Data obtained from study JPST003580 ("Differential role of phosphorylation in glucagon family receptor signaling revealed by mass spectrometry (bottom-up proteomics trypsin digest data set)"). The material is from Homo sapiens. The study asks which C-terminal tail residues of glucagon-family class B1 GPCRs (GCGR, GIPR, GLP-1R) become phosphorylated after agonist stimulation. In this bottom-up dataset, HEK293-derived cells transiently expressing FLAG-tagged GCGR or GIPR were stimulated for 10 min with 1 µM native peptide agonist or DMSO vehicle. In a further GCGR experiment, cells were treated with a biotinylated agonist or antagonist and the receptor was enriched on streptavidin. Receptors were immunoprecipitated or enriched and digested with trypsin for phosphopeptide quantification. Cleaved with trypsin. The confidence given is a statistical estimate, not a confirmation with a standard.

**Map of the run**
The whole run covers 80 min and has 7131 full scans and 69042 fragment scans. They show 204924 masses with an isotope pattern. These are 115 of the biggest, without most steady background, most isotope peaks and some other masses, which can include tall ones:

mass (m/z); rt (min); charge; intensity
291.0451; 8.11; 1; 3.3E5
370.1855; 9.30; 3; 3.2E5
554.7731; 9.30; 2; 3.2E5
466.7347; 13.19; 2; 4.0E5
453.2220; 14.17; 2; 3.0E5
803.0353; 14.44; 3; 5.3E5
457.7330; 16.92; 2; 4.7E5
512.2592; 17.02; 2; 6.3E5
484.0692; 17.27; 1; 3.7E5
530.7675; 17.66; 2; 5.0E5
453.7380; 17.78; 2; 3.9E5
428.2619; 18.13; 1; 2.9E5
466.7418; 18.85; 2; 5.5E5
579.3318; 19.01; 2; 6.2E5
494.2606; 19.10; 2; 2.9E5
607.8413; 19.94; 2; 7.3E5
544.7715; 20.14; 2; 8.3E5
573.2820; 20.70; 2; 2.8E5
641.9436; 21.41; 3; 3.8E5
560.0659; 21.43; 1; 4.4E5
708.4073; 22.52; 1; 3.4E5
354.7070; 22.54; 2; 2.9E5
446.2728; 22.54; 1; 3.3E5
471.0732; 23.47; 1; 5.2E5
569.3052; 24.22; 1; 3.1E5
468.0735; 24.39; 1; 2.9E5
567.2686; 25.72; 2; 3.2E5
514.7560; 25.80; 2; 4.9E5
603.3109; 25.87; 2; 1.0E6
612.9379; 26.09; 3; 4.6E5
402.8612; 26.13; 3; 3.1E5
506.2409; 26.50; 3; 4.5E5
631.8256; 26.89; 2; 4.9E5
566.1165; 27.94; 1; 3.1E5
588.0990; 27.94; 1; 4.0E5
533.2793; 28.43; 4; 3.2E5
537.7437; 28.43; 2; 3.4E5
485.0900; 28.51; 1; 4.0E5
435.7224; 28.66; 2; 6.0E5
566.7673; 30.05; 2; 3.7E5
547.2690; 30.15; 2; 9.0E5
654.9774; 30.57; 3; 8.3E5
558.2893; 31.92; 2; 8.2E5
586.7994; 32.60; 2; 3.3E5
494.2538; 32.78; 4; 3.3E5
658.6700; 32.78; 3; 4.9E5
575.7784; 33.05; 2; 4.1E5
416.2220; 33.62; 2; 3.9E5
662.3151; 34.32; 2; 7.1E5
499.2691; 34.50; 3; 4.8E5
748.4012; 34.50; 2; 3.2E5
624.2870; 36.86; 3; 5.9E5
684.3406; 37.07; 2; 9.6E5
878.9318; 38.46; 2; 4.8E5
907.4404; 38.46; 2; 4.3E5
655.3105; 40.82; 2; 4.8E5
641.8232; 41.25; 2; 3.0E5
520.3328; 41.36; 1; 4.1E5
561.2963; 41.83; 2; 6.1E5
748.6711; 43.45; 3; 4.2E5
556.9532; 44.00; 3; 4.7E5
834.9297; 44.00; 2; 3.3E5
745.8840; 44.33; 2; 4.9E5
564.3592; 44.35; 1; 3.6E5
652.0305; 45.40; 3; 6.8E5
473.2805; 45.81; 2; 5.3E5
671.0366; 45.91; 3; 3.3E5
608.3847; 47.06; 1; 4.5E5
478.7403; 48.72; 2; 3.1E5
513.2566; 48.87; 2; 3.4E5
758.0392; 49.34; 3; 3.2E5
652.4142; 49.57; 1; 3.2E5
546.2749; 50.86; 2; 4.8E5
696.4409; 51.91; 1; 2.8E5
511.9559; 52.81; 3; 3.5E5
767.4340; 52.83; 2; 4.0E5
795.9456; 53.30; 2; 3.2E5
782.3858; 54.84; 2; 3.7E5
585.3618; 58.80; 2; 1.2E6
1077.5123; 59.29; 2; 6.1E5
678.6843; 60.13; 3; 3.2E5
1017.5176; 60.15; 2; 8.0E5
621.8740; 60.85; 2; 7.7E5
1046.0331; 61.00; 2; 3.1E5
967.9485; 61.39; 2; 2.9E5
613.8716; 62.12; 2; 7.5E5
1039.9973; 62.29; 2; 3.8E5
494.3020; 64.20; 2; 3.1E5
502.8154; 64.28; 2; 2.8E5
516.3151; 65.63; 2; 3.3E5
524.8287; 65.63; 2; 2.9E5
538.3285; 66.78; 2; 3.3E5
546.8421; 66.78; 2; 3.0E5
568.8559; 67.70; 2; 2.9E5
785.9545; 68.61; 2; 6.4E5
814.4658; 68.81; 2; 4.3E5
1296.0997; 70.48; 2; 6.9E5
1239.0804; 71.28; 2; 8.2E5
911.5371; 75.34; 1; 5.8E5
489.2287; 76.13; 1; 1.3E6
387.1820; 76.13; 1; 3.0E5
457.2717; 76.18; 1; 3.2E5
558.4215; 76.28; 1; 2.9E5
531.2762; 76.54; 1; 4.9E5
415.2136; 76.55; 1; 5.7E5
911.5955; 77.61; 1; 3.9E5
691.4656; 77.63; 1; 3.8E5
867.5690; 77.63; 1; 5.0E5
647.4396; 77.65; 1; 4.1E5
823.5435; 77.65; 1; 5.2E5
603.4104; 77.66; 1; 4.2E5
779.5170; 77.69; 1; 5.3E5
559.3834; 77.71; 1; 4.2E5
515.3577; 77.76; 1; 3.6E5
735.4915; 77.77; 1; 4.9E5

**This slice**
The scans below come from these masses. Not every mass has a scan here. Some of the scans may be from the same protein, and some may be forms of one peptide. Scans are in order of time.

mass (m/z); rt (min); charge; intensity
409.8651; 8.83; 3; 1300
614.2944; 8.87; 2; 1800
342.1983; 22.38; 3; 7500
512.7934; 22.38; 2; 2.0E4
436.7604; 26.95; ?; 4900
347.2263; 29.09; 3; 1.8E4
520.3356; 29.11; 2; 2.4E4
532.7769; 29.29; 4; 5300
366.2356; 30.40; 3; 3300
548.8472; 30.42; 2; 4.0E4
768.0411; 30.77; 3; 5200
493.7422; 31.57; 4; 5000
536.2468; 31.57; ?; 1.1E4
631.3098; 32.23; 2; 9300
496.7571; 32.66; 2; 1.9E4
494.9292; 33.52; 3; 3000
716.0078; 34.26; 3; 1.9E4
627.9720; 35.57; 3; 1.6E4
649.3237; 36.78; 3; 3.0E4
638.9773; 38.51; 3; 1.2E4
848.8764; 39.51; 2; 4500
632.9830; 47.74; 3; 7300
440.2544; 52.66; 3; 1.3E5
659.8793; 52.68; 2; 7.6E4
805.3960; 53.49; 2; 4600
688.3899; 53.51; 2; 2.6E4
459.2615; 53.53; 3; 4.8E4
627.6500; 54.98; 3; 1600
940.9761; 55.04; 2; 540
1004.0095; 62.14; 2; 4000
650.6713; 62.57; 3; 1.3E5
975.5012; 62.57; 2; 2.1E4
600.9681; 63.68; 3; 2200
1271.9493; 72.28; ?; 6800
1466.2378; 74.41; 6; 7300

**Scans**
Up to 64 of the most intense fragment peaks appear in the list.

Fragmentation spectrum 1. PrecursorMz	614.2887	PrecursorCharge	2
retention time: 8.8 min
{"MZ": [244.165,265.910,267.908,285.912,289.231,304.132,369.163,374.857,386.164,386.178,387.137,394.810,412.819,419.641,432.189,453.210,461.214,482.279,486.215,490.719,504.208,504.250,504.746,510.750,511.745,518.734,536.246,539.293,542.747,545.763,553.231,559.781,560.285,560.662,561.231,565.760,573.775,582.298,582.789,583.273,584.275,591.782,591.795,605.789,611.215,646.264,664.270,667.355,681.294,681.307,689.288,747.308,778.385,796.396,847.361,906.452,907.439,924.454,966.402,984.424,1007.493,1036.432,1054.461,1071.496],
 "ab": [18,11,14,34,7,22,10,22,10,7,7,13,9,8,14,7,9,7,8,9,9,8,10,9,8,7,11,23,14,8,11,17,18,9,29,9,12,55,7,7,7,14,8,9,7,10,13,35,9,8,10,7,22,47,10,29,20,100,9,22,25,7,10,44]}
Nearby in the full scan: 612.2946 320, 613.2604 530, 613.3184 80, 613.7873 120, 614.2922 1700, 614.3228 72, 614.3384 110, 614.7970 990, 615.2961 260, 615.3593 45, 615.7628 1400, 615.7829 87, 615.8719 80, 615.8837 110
Candidate: [Carbamidomethyl]-VM[Oxidation]QEQGTHPK
Assignment confidence: probable
Lower-ranked matches: none found
Source protein: Myosin-9 (MYH9, P35579)
Ions assigned: 244.165 y2; 482.279 y4; 539.293 y5; 667.355 y6; 796.396 y7; 924.454 y8; 1071.496 y9; 536.246 y9^2; 304.132 b2; 432.189 b3; 561.231 b4; 689.288 b5; 847.361 b7; 984.424 b8; 778.385 y7-H2O; 906.452 y8-H2O; 907.439 y8-NH3; 1007.493 y9-CH4SO; 1054.461 y9-NH3; 504.250 y9-CH4SO^2; 966.402 b8-H2O; 582.298 p-CH4SO^2; 605.789 p-NH3^2; 386.164 internal-QEQ

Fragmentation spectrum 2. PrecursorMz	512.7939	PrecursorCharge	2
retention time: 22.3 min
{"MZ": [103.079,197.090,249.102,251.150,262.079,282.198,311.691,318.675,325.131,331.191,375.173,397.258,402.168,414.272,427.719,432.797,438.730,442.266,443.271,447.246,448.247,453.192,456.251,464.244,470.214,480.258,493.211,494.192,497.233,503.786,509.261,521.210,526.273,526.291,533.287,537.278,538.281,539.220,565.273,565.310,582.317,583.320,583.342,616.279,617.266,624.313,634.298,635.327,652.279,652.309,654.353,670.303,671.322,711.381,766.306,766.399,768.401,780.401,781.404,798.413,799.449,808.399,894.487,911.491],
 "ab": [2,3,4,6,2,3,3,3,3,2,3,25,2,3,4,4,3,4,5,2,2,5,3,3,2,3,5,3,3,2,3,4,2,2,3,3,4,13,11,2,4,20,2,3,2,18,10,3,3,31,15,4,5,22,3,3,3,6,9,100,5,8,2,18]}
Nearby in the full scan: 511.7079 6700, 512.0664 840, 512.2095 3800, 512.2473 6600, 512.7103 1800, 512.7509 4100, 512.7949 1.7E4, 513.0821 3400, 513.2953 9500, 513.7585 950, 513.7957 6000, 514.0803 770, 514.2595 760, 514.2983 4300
Candidate: LLSGAGEHLK
Assignment confidence: secure
Lower-ranked matches: none found
Source protein: Myosin-9 (MYH9, P35579) (or a close relative)
Ions assigned: 397.258 y3; 526.291 y4; 583.320 y5; 654.353 y6; 711.381 y7; 798.413 y8; 911.491 y9; 456.251 y9^2; 442.266 b5; 565.310 y5-H2O; 318.675 y6-H2O^2; 780.401 y8-H2O; 447.246 y9-H2O^2; 414.272 a5; 503.786 p-H2O^2; 251.150 internal-HL

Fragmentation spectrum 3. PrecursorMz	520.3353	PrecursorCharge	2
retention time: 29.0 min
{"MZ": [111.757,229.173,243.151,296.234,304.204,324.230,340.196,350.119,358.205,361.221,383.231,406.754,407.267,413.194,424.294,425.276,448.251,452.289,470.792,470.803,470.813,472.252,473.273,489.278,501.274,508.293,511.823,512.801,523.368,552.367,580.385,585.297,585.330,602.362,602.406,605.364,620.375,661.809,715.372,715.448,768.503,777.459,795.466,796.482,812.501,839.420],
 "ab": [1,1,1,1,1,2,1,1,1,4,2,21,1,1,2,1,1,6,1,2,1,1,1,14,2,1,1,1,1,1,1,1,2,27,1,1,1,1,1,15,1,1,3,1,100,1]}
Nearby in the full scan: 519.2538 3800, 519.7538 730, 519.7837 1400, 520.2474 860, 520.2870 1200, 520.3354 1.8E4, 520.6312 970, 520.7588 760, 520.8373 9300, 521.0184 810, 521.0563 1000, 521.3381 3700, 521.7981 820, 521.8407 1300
Candidate: VKPLLQVSR
Assignment confidence: secure
Lower-ranked matches: none found
Source protein: Myosin-9 (MYH9, P35579)
Ions assigned: 361.221 y3; 489.278 y4; 602.362 y5; 715.448 y6; 812.501 y7; 406.754 y7^2; 470.803 y8^2; 472.252 y4-NH3; 795.466 y7-NH3; 511.823 p-NH3^2; 324.230 internal-PLL; 452.289 internal-PLLQ

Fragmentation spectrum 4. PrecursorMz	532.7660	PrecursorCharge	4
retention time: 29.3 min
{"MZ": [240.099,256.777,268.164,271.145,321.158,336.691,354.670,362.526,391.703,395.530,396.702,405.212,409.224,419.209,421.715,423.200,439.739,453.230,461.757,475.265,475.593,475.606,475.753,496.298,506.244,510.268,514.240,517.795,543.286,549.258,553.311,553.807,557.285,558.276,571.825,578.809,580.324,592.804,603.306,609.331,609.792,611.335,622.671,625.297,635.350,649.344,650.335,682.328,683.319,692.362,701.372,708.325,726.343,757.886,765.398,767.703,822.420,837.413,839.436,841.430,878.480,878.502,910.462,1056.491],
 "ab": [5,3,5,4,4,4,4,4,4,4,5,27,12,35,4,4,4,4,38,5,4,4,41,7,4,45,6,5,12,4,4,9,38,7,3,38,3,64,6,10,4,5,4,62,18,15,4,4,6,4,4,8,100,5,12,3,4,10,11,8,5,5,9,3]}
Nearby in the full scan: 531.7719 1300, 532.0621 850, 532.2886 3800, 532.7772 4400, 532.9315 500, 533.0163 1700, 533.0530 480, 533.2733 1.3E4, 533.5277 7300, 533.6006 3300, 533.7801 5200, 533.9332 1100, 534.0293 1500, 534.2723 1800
Candidate: [Carbamidomethyl]-RHEMPPHIYAITDTAYR
Assignment confidence: outside chance
Lower-ranked matches: RH[Carbamidomethyl]EMPPHIYAITDTAYR (outside chance)
The doubt is over which residue is modified.
Source protein: Myosin-9 (MYH9, P35579), if the peptide is right
Ions assigned (best match): 409.224 y3; 510.268 y4; 625.297 y5; 726.343 y6; 839.436 y7; 910.462 y8; 708.325 b5; 354.670 b5^2; 609.792 b9^2; 321.158 y2-NH3; 1056.491 y9-NH3

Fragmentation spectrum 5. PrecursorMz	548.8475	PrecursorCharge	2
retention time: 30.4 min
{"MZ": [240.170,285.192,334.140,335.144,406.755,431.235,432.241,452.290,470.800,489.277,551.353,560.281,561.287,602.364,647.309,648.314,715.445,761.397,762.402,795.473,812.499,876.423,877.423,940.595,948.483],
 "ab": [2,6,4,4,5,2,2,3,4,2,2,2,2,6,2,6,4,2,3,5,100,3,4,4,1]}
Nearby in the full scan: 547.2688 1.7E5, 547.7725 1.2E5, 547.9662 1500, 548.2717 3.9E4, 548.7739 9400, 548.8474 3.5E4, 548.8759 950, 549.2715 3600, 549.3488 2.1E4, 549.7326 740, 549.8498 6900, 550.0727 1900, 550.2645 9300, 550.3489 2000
Against scan 3, this peptide measures about 57.02 Da heavier. Recurring here: scan 3's y4, y5, y6, y7, y7^2 and y8^2.
Candidate: [Carbamidomethyl]-VKPLLQVSR
Assignment confidence: probable
Lower-ranked matches: none found
Source protein: Myosin-9 (MYH9, P35579)
Ions assigned: 489.277 y4; 602.364 y5; 715.445 y6; 812.499 y7; 406.755 y7^2; 940.595 y8; 470.800 y8^2; 285.192 b2; 795.473 y7-NH3; 452.290 internal-PLLQ; 551.353 internal-PLLQV

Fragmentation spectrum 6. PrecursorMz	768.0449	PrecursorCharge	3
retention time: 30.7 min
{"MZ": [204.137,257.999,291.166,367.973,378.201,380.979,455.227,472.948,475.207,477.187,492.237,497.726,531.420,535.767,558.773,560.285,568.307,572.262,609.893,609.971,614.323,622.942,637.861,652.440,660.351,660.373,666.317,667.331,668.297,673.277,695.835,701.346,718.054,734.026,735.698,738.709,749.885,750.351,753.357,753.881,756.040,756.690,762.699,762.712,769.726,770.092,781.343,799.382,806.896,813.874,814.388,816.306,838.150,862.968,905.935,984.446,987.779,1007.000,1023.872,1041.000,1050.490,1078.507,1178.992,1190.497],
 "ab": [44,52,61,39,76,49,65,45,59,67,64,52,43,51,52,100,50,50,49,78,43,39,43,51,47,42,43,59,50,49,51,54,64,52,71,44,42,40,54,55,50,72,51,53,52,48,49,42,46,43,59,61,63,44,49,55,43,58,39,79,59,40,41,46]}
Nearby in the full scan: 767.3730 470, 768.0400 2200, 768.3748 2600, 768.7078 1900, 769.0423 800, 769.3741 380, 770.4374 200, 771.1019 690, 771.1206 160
Candidate: unknown

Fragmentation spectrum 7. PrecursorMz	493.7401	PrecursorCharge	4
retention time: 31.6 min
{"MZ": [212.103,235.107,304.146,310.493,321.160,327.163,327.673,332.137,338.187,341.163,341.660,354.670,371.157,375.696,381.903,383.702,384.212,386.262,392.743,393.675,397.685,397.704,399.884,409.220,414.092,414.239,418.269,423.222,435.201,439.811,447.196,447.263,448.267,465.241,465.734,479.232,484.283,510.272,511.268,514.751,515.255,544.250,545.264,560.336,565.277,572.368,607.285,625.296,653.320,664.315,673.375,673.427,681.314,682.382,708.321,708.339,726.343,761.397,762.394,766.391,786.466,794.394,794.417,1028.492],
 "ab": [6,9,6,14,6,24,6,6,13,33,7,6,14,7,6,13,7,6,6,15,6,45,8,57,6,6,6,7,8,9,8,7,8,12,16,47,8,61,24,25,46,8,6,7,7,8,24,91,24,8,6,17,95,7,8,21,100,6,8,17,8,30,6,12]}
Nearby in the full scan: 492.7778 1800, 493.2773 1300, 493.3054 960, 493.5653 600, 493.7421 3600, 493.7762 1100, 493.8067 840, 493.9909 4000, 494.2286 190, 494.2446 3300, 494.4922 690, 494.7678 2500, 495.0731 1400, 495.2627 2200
Candidate: [Carbamidomethyl]-HEMPPHIYAITDTAYR
Assignment confidence: outside chance
Lower-ranked matches: none found
Source protein: Myosin-9 (MYH9, P35579), if the peptide is right
Ions assigned: 338.187 y2; 409.220 y3; 510.272 y4; 625.296 y5; 726.343 y6; 393.675 b6^2; 321.160 y2-NH3; 607.285 y5-H2O; 304.146 y5-H2O^2; 708.339 y6-H2O; 354.670 y6-H2O^2; 511.268 internal-PHIY

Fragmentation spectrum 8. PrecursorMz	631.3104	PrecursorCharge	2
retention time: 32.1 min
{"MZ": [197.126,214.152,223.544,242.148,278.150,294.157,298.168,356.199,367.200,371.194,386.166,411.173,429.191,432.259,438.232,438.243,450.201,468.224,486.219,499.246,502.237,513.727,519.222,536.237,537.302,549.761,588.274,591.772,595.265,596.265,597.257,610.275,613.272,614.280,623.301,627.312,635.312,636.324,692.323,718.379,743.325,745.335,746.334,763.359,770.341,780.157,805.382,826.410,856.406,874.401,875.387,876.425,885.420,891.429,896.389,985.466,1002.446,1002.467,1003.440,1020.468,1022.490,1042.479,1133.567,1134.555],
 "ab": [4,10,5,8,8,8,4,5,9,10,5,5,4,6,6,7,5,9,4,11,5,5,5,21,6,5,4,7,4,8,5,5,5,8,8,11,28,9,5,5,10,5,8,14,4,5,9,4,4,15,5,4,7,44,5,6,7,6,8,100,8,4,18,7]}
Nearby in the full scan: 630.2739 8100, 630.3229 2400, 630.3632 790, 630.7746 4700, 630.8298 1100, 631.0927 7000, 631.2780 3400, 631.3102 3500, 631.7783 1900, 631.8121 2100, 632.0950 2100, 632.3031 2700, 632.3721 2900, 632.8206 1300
Candidate: [Carbamidomethyl]-ALEQQVEEMK
Assignment confidence: probable
Lower-ranked matches: none found
Source protein: Myosin-9 (MYH9, P35579)
Ions assigned: 278.150 y2; 536.237 y4; 635.312 y5; 763.359 y6; 891.429 y7; 1020.468 y8; 1133.567 y9; 242.148 b2; 371.194 b3; 499.246 b4; 627.312 b5; 746.334 y6-NH3; 874.401 y7-NH3; 1002.446 y8-H2O; 1003.440 y8-NH3; 610.275 b5-NH3; 214.152 a2; 386.166 internal-EQQ; 486.219 internal-QVEE

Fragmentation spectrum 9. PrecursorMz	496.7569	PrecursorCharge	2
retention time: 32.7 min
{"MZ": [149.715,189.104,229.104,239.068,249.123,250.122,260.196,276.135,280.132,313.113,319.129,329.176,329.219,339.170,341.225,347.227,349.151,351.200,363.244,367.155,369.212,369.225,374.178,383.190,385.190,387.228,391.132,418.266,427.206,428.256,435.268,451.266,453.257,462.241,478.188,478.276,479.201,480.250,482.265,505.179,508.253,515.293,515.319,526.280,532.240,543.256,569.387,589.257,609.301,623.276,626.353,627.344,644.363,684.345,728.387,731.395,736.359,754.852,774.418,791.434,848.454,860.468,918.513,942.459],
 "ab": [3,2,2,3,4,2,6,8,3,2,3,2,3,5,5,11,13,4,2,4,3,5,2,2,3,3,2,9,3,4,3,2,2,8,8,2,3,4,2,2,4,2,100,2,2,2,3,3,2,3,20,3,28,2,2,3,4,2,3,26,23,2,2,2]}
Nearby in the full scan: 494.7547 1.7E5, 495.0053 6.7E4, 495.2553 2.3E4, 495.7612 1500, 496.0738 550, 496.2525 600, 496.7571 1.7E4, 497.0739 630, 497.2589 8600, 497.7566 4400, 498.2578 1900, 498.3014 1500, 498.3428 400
Candidate: unidentified

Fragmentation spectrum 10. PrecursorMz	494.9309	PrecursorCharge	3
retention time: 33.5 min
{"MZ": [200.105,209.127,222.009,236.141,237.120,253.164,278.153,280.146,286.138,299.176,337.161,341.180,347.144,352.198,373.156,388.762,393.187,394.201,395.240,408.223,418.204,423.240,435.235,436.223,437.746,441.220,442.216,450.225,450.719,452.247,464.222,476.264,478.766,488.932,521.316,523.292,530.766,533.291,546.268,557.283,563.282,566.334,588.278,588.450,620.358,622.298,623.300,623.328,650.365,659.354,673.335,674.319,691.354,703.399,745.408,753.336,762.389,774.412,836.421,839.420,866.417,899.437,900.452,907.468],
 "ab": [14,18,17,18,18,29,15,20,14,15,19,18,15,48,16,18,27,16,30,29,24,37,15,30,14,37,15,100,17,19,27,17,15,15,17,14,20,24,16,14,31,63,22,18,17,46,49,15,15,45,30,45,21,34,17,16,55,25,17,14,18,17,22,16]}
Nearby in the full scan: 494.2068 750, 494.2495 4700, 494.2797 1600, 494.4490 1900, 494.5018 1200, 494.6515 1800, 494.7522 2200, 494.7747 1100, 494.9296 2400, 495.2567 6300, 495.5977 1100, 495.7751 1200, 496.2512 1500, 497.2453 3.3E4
Candidate: [Carbamidomethyl]-QIATLHAQVADMK
Assignment confidence: favoured
Lower-ranked matches: none found
Source protein: Myosin-9 (MYH9, P35579), if the peptide is right
Ions assigned: 278.153 y2; 393.187 y3; 464.222 y4; 563.282 y5; 691.354 y6; 762.389 y7; 899.437 y8; 450.225 y8^2; 557.283 y10^2; 299.176 b2; 546.268 y5-NH3; 673.335 y6-H2O; 674.319 y6-NH3; 441.220 y8-H2O^2; 352.198 b3-H2O; 566.334 b5-H2O; 703.399 b6-H2O; 774.412 b7-H2O; 452.247 b8-NH3^2; 488.932 p-H2O^3; 200.105 internal-AQ; 337.161 internal-HAQ; 423.240 internal-ATLH

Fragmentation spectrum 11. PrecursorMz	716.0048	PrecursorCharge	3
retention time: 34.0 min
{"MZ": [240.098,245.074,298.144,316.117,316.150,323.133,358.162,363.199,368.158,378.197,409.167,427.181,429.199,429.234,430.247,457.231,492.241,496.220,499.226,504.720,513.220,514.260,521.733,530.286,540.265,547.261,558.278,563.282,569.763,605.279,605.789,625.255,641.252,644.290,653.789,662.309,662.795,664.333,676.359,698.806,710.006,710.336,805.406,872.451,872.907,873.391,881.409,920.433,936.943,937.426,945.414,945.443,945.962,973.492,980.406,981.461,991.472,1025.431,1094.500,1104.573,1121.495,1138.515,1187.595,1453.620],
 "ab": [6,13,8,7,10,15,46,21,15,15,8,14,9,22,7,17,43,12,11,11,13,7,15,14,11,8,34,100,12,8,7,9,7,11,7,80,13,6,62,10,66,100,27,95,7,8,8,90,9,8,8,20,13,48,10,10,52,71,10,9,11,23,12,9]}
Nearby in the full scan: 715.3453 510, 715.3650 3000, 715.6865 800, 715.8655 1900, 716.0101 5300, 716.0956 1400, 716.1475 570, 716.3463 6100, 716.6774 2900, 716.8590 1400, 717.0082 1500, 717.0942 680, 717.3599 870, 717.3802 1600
Candidate: not identified

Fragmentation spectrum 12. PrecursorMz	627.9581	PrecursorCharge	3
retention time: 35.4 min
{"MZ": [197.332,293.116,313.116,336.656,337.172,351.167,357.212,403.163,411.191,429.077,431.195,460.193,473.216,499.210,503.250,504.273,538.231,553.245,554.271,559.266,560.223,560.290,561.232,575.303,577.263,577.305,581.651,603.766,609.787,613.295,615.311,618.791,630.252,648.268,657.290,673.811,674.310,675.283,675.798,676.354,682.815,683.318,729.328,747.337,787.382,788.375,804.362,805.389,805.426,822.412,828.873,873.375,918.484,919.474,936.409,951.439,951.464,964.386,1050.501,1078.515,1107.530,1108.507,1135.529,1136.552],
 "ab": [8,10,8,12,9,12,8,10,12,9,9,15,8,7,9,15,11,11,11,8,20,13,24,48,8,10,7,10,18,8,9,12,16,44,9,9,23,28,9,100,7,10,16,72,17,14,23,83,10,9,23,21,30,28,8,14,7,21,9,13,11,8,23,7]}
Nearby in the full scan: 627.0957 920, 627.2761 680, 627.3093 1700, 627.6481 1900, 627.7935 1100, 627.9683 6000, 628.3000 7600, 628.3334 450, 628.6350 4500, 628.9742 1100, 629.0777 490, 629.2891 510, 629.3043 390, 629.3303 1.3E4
Candidate: [Carbamidomethyl]-KMEDSVGC[Carbamidomethyl]LETAEEVK
Assignment confidence: uncertain
Lower-ranked matches: none found
Source protein: Myosin-9 (MYH9, P35579), if the peptide is right
Ions assigned: 504.273 y4; 575.303 y5; 676.354 y6; 805.389 y7; 918.484 y8; 1078.515 y9; 1135.529 y10; 561.232 b4; 648.268 b5; 747.337 b6; 804.362 b7; 964.386 b8; 603.766 b10^2; 357.212 y3-H2O; 787.382 y7-H2O; 788.375 y7-NH3; 559.266 y10-H2O^2; 630.252 b5-H2O; 729.328 b6-H2O; 403.163 internal-C[Carbamidomethyl]LE

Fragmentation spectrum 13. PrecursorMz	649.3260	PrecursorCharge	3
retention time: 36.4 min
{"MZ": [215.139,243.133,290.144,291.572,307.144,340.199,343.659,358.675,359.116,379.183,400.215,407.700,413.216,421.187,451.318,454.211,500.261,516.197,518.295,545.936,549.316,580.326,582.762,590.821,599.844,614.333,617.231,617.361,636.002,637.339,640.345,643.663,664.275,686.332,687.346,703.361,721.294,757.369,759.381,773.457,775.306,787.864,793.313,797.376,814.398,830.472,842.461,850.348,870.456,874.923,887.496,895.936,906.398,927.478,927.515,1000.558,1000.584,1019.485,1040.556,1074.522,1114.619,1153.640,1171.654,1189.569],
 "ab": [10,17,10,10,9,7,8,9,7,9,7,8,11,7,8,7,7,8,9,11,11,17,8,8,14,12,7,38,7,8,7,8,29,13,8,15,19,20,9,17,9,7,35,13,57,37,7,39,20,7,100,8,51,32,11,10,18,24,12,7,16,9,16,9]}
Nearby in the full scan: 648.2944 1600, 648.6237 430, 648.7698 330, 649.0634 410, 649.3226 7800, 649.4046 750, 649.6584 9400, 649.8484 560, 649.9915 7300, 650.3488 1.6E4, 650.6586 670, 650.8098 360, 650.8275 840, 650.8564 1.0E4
Candidate: [Carbamidomethyl]-KLEEEQIILEDQNC[Carbamidomethyl]K
Assignment confidence: uncertain
Lower-ranked matches: KLEE[Carbamidomethyl]EQIILEDQNC[Carbamidomethyl]K (outside chance); KLEEE[Carbamidomethyl]QIILEDQNC[Carbamidomethyl]K (outside chance); KLE[Carbamidomethyl]EEQIILEDQNC[Carbamidomethyl]K (outside chance)
The doubt is over which residue is modified.
Source protein: Myosin-9 (MYH9, P35579), if the peptide is right
Ions assigned (best match): 307.144 y2; 421.187 y3; 664.275 y5; 793.313 y6; 906.398 y7; 1019.485 y8; 686.332 b5; 814.398 b6; 407.700 b6^2; 927.478 b7; 1040.556 b8; 1153.640 b9; 775.306 y6-H2O; 797.376 b6-NH3; 516.197 internal-EEEQ

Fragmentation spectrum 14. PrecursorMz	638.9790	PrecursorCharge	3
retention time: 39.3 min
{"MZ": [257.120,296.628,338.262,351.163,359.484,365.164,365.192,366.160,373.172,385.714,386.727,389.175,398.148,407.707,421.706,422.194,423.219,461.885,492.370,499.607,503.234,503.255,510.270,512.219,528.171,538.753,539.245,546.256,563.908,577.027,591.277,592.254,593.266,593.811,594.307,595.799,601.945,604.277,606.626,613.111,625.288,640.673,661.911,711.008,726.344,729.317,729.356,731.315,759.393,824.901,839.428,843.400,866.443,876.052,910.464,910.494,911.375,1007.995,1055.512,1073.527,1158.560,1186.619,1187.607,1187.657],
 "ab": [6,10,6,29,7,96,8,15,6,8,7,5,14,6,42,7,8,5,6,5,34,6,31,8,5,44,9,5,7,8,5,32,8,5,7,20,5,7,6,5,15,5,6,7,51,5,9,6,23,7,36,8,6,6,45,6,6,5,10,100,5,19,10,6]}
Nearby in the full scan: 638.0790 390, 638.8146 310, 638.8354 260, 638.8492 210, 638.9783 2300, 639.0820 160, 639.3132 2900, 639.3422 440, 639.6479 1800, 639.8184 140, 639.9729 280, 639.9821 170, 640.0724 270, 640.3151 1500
Candidate: HEMPPHIYAITDTAYR
Assignment confidence: secure
Lower-ranked matches: none found
Source protein: Myosin-9 (MYH9, P35579)
Ions assigned: 510.270 y4; 625.288 y5; 726.344 y6; 839.428 y7; 910.464 y8; 1073.527 y9; 1186.619 y10; 593.811 y10^2; 759.393 y13^2; 824.901 y14^2; 398.148 b3; 592.254 b5; 296.628 b5^2; 729.317 b6; 365.164 b6^2; 421.706 b7^2; 503.234 b8^2; 538.753 b9^2; 1055.512 y9-H2O; 594.307 y10^2 iso1

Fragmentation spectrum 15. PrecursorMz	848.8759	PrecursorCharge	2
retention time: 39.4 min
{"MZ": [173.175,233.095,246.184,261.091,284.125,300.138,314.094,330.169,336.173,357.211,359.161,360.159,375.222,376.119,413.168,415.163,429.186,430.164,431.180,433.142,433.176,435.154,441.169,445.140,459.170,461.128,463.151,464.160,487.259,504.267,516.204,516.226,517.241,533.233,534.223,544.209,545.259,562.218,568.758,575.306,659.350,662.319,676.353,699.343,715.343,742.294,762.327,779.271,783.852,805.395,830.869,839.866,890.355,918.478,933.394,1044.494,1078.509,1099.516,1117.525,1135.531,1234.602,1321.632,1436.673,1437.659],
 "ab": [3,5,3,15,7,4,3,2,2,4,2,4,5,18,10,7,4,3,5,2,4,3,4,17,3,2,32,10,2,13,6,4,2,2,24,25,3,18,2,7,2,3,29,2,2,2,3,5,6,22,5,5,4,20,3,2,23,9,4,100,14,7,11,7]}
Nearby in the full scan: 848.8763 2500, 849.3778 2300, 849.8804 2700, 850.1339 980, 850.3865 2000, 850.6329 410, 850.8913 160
Candidate: MEDSVGC[Carbamidomethyl]LETAEEVK
Assignment confidence: secure
Lower-ranked matches: none found
Source protein: Myosin-9 (MYH9, P35579)
Ions assigned: 246.184 y2; 375.222 y3; 504.267 y4; 575.306 y5; 676.353 y6; 805.395 y7; 918.478 y8; 1078.509 y9; 1135.531 y10; 1234.602 y11; 1321.632 y12; 261.091 b2; 376.119 b3; 463.151 b4; 562.218 b5; 779.271 b7; 357.211 y3-H2O; 1117.525 y10-H2O; 445.140 b4-H2O; 544.209 b5-H2O; 233.095 a2; 435.154 a4; 534.223 a5; 839.866 p-H2O^2; 431.180 internal-EDSV

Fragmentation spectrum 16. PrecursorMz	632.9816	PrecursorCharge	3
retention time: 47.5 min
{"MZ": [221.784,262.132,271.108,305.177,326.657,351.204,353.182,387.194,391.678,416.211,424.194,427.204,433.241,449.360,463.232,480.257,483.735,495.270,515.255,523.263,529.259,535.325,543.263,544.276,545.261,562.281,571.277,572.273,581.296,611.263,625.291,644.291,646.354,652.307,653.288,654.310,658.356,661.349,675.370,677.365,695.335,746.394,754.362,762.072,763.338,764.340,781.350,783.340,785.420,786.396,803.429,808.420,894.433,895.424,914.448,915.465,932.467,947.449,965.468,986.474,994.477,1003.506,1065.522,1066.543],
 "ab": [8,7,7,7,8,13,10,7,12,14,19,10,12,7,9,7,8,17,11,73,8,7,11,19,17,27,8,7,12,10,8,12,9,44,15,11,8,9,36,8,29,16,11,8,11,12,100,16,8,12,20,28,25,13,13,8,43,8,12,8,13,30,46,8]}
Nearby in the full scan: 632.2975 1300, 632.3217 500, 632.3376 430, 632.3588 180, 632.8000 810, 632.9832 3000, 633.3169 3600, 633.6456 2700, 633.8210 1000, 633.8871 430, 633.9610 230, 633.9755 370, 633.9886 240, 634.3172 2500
Candidate: not identified

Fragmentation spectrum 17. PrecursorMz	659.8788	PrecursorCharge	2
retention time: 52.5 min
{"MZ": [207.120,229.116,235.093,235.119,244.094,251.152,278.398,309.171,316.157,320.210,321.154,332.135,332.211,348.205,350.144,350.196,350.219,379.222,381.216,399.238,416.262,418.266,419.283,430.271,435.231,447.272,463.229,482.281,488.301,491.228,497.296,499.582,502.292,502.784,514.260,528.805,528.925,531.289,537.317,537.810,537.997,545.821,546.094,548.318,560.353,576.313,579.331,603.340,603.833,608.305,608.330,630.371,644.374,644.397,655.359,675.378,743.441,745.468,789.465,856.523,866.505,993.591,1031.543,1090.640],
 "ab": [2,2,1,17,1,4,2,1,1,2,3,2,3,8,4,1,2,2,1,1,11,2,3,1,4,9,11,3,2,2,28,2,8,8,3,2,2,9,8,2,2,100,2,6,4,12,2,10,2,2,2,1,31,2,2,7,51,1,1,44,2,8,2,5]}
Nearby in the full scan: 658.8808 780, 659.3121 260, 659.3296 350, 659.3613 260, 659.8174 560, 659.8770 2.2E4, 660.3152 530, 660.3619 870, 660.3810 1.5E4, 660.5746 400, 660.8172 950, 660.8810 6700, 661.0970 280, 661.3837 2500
Candidate: LDPHLVLDQLR
Assignment confidence: secure
Lower-ranked matches: none found
Source protein: Myosin-9 (MYH9, P35579) (or a close relative)
Ions assigned: 416.262 y3; 531.289 y4; 644.374 y5; 743.441 y6; 856.523 y7; 993.591 y8; 497.296 y8^2; 1090.640 y9; 545.821 y9^2; 603.340 y10^2; 229.116 b2; 463.229 b4; 576.313 b5; 675.378 b6; 1031.543 b9; 399.238 y3-NH3; 514.260 y4-NH3; 548.318 a5; 235.119 internal-PH; 244.094 internal-DQ; 251.152 internal-HL; 348.205 internal-PHL; 350.144 internal-DPH; 350.219 internal-HLV; 447.272 internal-PHLV; 560.353 internal-PHLVL

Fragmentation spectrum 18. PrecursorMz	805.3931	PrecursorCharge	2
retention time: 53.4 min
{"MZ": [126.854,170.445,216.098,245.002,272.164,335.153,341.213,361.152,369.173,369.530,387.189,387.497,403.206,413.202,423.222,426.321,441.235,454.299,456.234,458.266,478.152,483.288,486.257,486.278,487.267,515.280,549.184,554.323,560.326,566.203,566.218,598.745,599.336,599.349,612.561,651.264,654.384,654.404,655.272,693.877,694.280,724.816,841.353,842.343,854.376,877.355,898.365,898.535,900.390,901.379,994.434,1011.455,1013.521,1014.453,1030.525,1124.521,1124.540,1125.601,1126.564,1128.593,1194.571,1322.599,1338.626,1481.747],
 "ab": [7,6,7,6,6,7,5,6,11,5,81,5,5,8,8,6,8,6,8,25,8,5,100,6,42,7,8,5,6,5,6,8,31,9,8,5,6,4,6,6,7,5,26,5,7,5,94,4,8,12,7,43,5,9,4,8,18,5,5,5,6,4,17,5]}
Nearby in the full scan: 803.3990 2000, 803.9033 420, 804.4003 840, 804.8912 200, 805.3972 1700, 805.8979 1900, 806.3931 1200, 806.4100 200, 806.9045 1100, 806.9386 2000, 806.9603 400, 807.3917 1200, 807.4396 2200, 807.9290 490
Candidate: [Carbamidomethyl]-ITDVIIGFQAC[Carbamidomethyl]C[Carbamidomethyl]R
Assignment confidence: favoured
Lower-ranked matches: none found
Source protein: Myosin-9 (MYH9, P35579), if the peptide is right
Ions assigned: 335.153 y2; 566.218 y4; 694.280 y5; 841.353 y6; 898.365 y7; 1011.455 y8; 1124.540 y9; 1338.626 y11; 272.164 b2; 387.189 b3; 486.257 b4; 599.336 b5; 478.152 y3-NH3; 549.184 y4-NH3; 994.434 y8-NH3; 369.173 b3-H2O; 458.266 a4

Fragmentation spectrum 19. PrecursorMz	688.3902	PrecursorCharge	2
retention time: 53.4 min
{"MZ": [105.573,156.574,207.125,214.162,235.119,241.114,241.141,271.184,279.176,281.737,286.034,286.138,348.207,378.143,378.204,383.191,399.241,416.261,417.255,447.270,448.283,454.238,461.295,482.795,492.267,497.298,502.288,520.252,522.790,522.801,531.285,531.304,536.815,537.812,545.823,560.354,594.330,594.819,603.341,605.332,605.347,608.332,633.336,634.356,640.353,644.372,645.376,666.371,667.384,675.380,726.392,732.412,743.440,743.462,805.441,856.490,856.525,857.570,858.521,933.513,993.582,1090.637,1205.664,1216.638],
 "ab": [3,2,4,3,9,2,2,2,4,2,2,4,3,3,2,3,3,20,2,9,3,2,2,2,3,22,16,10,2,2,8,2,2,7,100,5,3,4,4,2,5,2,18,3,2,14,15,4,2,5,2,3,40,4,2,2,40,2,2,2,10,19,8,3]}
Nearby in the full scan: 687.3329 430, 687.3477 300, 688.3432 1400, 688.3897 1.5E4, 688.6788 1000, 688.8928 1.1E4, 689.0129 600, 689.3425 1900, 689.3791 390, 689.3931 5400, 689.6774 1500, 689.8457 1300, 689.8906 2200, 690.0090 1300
Relative to scan 17, this peptide measures about 57.02 Da heavier. Shared peaks include that scan's y5, y6, y7, y8, y8^2, y9, y9^2 and y10^2. Shifted by that mass: scan 17's b2 to 286.138, b4 to 520.252, b5 to 633.336, b6 to 732.412.
Candidate: [Carbamidomethyl]-LDPHLVLDQLR
Assignment confidence: probable
Lower-ranked matches: none found
Source protein: Myosin-9 (MYH9, P35579) (or a close relative)
Ions assigned: 416.261 y3; 531.285 y4; 644.372 y5; 743.440 y6; 856.525 y7; 993.582 y8; 497.298 y8^2; 1090.637 y9; 545.823 y9^2; 1205.664 y10; 603.341 y10^2; 286.138 b2; 383.191 b3; 520.252 b4; 633.336 b5; 732.412 b6; 399.241 y3-NH3; 536.815 y9-H2O^2; 594.330 y10-H2O^2; 594.819 y10-NH3^2; 207.125 internal-PH-CO; 235.119 internal-PH; 447.270 internal-PHLV; 560.354 internal-PHLVL; 675.380 internal-PHLVLD

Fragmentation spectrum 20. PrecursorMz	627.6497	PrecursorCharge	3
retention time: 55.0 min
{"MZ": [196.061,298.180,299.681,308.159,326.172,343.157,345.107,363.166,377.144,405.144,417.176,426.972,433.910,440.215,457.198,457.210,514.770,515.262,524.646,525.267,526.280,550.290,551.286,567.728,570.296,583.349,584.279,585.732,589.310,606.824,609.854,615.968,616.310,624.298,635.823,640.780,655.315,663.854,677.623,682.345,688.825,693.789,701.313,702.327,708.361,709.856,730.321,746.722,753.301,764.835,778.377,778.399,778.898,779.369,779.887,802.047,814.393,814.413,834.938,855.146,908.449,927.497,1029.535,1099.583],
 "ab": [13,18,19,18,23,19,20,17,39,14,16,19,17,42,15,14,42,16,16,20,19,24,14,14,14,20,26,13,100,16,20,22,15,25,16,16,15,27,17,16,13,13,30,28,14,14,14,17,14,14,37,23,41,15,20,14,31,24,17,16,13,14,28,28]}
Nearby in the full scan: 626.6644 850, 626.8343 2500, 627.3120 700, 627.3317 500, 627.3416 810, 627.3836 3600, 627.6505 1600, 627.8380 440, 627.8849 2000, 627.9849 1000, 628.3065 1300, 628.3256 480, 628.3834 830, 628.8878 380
Candidate: DPLNDNIATLLHQSSDK
Assignment confidence: secure
Lower-ranked matches: none found
Source protein: Myosin-9 (MYH9, P35579)
Ions assigned: 701.313 y6; 814.413 y7; 927.497 y8; 514.770 y9^2; 1099.583 y10; 550.290 y10^2; 606.824 y11^2; 663.854 y12^2; 778.399 y14^2; 834.938 y15^2; 589.310 y16^3; 326.172 b3; 440.215 b4; 308.159 b3-H2O; 298.180 a3; 778.898 y14^2 iso1

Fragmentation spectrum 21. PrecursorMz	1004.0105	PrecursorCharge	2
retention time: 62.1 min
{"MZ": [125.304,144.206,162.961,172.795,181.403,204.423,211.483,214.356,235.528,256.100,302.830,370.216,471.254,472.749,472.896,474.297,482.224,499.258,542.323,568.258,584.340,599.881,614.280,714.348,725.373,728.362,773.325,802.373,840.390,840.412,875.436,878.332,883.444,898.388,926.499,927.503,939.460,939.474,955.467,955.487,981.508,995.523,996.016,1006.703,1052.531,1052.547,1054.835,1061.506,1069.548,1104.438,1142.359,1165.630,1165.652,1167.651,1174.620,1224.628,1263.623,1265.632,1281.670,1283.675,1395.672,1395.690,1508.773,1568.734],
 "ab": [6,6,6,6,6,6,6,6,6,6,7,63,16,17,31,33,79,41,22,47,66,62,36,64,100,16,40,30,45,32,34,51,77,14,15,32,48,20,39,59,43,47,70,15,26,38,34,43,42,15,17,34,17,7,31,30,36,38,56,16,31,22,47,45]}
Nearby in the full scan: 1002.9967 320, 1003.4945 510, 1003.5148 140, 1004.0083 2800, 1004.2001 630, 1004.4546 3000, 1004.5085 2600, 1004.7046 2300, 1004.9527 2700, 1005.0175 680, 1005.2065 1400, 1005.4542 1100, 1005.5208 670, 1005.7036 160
Candidate: LQQELDDLLVDLDH[Carbamidomethyl]QR
Assignment confidence: uncertain
Lower-ranked matches: LQQELDDLLVDLD[Carbamidomethyl]HQR (outside chance)
The doubt is over which residue is modified.
Source protein: Myosin-9 (MYH9, P35579), if the peptide is right
Ions assigned (best match): 725.373 y5; 840.390 y6; 939.460 y7; 1052.547 y8; 1165.630 y9; 1395.690 y11; 1508.773 y12; 883.444 y14^2; 370.216 b3; 499.258 b4; 955.467 b8; 1263.623 y10-NH3; 482.224 b4-NH3; 1265.632 b11-NH3; 471.254 a4

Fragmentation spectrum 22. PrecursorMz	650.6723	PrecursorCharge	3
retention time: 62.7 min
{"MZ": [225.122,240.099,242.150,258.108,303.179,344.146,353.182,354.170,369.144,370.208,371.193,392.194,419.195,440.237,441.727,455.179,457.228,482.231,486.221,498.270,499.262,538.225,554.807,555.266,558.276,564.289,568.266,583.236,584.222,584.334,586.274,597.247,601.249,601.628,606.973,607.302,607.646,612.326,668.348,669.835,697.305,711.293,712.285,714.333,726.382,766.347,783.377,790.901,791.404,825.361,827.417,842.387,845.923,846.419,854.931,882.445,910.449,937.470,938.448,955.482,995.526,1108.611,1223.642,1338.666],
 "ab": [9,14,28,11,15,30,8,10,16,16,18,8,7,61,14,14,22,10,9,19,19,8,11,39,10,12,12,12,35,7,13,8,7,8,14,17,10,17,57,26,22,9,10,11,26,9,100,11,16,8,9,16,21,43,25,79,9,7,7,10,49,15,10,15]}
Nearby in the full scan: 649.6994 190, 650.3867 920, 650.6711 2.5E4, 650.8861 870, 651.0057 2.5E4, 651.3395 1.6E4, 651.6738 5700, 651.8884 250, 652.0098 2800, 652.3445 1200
Candidate: LQQELDDLLVDLDHQR
Assignment confidence: secure
Lower-ranked matches: none found
Source protein: Myosin-9 (MYH9, P35579)
Ions assigned: 303.179 y2; 440.237 y3; 555.266 y4; 668.348 y5; 783.377 y6; 392.194 y6^2; 882.445 y7; 441.727 y7^2; 995.526 y8; 498.270 y8^2; 1108.611 y9; 554.807 y9^2; 1223.642 y10; 1338.666 y11; 669.835 y11^2; 726.382 y12^2; 790.901 y13^2; 854.931 y14^2; 242.150 b2; 370.208 b3; 612.326 b5; 842.387 b7; 955.482 b8; 766.347 y6-NH3; 845.923 y14-H2O^2; 846.419 y14-NH3^2; 910.449 y15-NH3^2; 225.122 b2-NH3; 353.182 b3-NH3; 482.231 b4-NH3; 825.361 b7-NH3; 937.470 b8-H2O; 938.448 b8-NH3; 240.099 internal-QE-H2O; 258.108 internal-QE; 344.146 internal-LDD; 371.193 internal-QEL; 457.228 internal-LDDL; 486.221 internal-QELD; 791.404 y13^2 iso1

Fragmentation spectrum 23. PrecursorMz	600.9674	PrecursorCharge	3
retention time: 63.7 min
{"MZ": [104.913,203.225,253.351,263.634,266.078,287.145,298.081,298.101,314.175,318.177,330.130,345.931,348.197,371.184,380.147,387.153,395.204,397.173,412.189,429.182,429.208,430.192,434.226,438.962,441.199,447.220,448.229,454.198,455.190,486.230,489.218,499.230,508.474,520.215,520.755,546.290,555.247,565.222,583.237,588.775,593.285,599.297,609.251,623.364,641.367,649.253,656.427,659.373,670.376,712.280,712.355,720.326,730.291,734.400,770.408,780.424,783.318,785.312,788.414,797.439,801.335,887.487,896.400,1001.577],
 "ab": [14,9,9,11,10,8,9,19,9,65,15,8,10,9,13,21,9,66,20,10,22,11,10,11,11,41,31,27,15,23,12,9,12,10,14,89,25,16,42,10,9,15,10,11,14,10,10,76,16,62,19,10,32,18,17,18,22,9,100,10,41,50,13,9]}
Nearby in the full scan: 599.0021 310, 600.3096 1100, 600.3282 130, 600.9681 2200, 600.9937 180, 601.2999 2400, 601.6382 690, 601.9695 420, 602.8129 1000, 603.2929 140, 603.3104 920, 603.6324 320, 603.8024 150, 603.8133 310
Candidate: EE[Carbamidomethyl]VGEEAIVELVENGK
Assignment confidence: outside chance
Lower-ranked matches: [Carbamidomethyl]-EEVGEEAIVELVENGK (outside chance); E[Carbamidomethyl]EVGEEAIVELVENGK (outside chance)
The doubt is over which residue is modified.
Source protein: Myosin-9 (MYH9, P35579), if the peptide is right
Ions assigned (best match): 318.177 y3; 447.220 y4; 546.290 y5; 659.373 y6; 788.414 y7; 887.487 y8; 730.291 b6; 801.335 b7; 429.208 y4-H2O; 430.192 y4-NH3; 641.367 y6-H2O; 770.408 y7-H2O; 734.400 y14-H2O^2; 298.101 b2-H2O; 397.173 b3-H2O; 454.198 b4-H2O; 583.237 b5-H2O; 712.280 b6-H2O; 783.318 b7-H2O; 896.400 b8-H2O; 330.130 internal-EEA; 387.153 internal-GEEA

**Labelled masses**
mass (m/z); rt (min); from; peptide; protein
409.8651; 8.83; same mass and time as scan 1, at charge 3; [Carbamidomethyl]-VM[Oxidation]QEQGTHPK; MYH9
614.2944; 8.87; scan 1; [Carbamidomethyl]-VM[Oxidation]QEQGTHPK; MYH9
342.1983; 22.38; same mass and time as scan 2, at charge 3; LLSGAGEHLK; MYH9 (or a close relative)
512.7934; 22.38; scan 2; LLSGAGEHLK; MYH9 (or a close relative)
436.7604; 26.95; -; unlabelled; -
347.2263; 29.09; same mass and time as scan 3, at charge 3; VKPLLQVSR; MYH9
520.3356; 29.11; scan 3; VKPLLQVSR; MYH9
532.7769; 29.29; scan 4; [Carbamidomethyl]-RHEMPPHIYAITDTAYR (only a guess); MYH9, if the peptide is right
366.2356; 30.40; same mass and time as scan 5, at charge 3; [Carbamidomethyl]-VKPLLQVSR; MYH9
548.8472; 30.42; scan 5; [Carbamidomethyl]-VKPLLQVSR; MYH9
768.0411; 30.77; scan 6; unlabelled; -
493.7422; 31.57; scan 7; [Carbamidomethyl]-HEMPPHIYAITDTAYR (only a guess); MYH9, if the peptide is right
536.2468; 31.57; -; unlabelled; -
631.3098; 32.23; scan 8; [Carbamidomethyl]-ALEQQVEEMK; MYH9
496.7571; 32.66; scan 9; unlabelled; -
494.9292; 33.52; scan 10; [Carbamidomethyl]-QIATLHAQVADMK (uncertain); MYH9, if the peptide is right
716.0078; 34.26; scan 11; unlabelled; -
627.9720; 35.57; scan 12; [Carbamidomethyl]-KMEDSVGC[Carbamidomethyl]LETAEEVK (uncertain); MYH9, if the peptide is right
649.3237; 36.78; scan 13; [Carbamidomethyl]-KLEEEQIILEDQNC[Carbamidomethyl]K (only a guess); MYH9, if the peptide is right
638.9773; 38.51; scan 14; HEMPPHIYAITDTAYR; MYH9
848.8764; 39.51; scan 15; MEDSVGC[Carbamidomethyl]LETAEEVK; MYH9
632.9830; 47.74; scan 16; unlabelled; -
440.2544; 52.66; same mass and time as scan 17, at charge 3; LDPHLVLDQLR; MYH9 (or a close relative)
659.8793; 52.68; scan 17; LDPHLVLDQLR; MYH9 (or a close relative)
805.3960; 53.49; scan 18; [Carbamidomethyl]-ITDVIIGFQAC[Carbamidomethyl]C[Carbamidomethyl]R (uncertain); MYH9, if the peptide is right
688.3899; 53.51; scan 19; [Carbamidomethyl]-LDPHLVLDQLR; MYH9 (or a close relative)
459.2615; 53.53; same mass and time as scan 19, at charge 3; [Carbamidomethyl]-LDPHLVLDQLR; MYH9 (or a close relative)
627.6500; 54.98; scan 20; DPLNDNIATLLHQSSDK; MYH9
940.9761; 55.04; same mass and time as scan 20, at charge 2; DPLNDNIATLLHQSSDK; MYH9
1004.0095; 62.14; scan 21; LQQELDDLLVDLDH[Carbamidomethyl]QR (uncertain); MYH9, if the peptide is right
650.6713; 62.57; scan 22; LQQELDDLLVDLDHQR; MYH9
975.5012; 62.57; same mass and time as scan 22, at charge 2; LQQELDDLLVDLDHQR; MYH9
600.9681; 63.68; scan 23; EE[Carbamidomethyl]VGEEAIVELVENGK (only a guess); MYH9, if the peptide is right
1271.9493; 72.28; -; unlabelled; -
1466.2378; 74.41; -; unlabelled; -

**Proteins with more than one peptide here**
- Scans 1, 2, 3, 5, 8, 14, 15, 17, 19, 20 and 22: 9 peptides of Myosin-9 (MYH9, P35579). These scans cover residues 144-159, 280-289, 546-555, 590-606, 683-693, 834-842, 1373-1387, 1418-1433 and 1529-1538 of its 1960 residues. 2 of the peptides could also come from a close relative. Scans 4, 7, 10, 12, 13, 18, 21 and 23 may belong here too.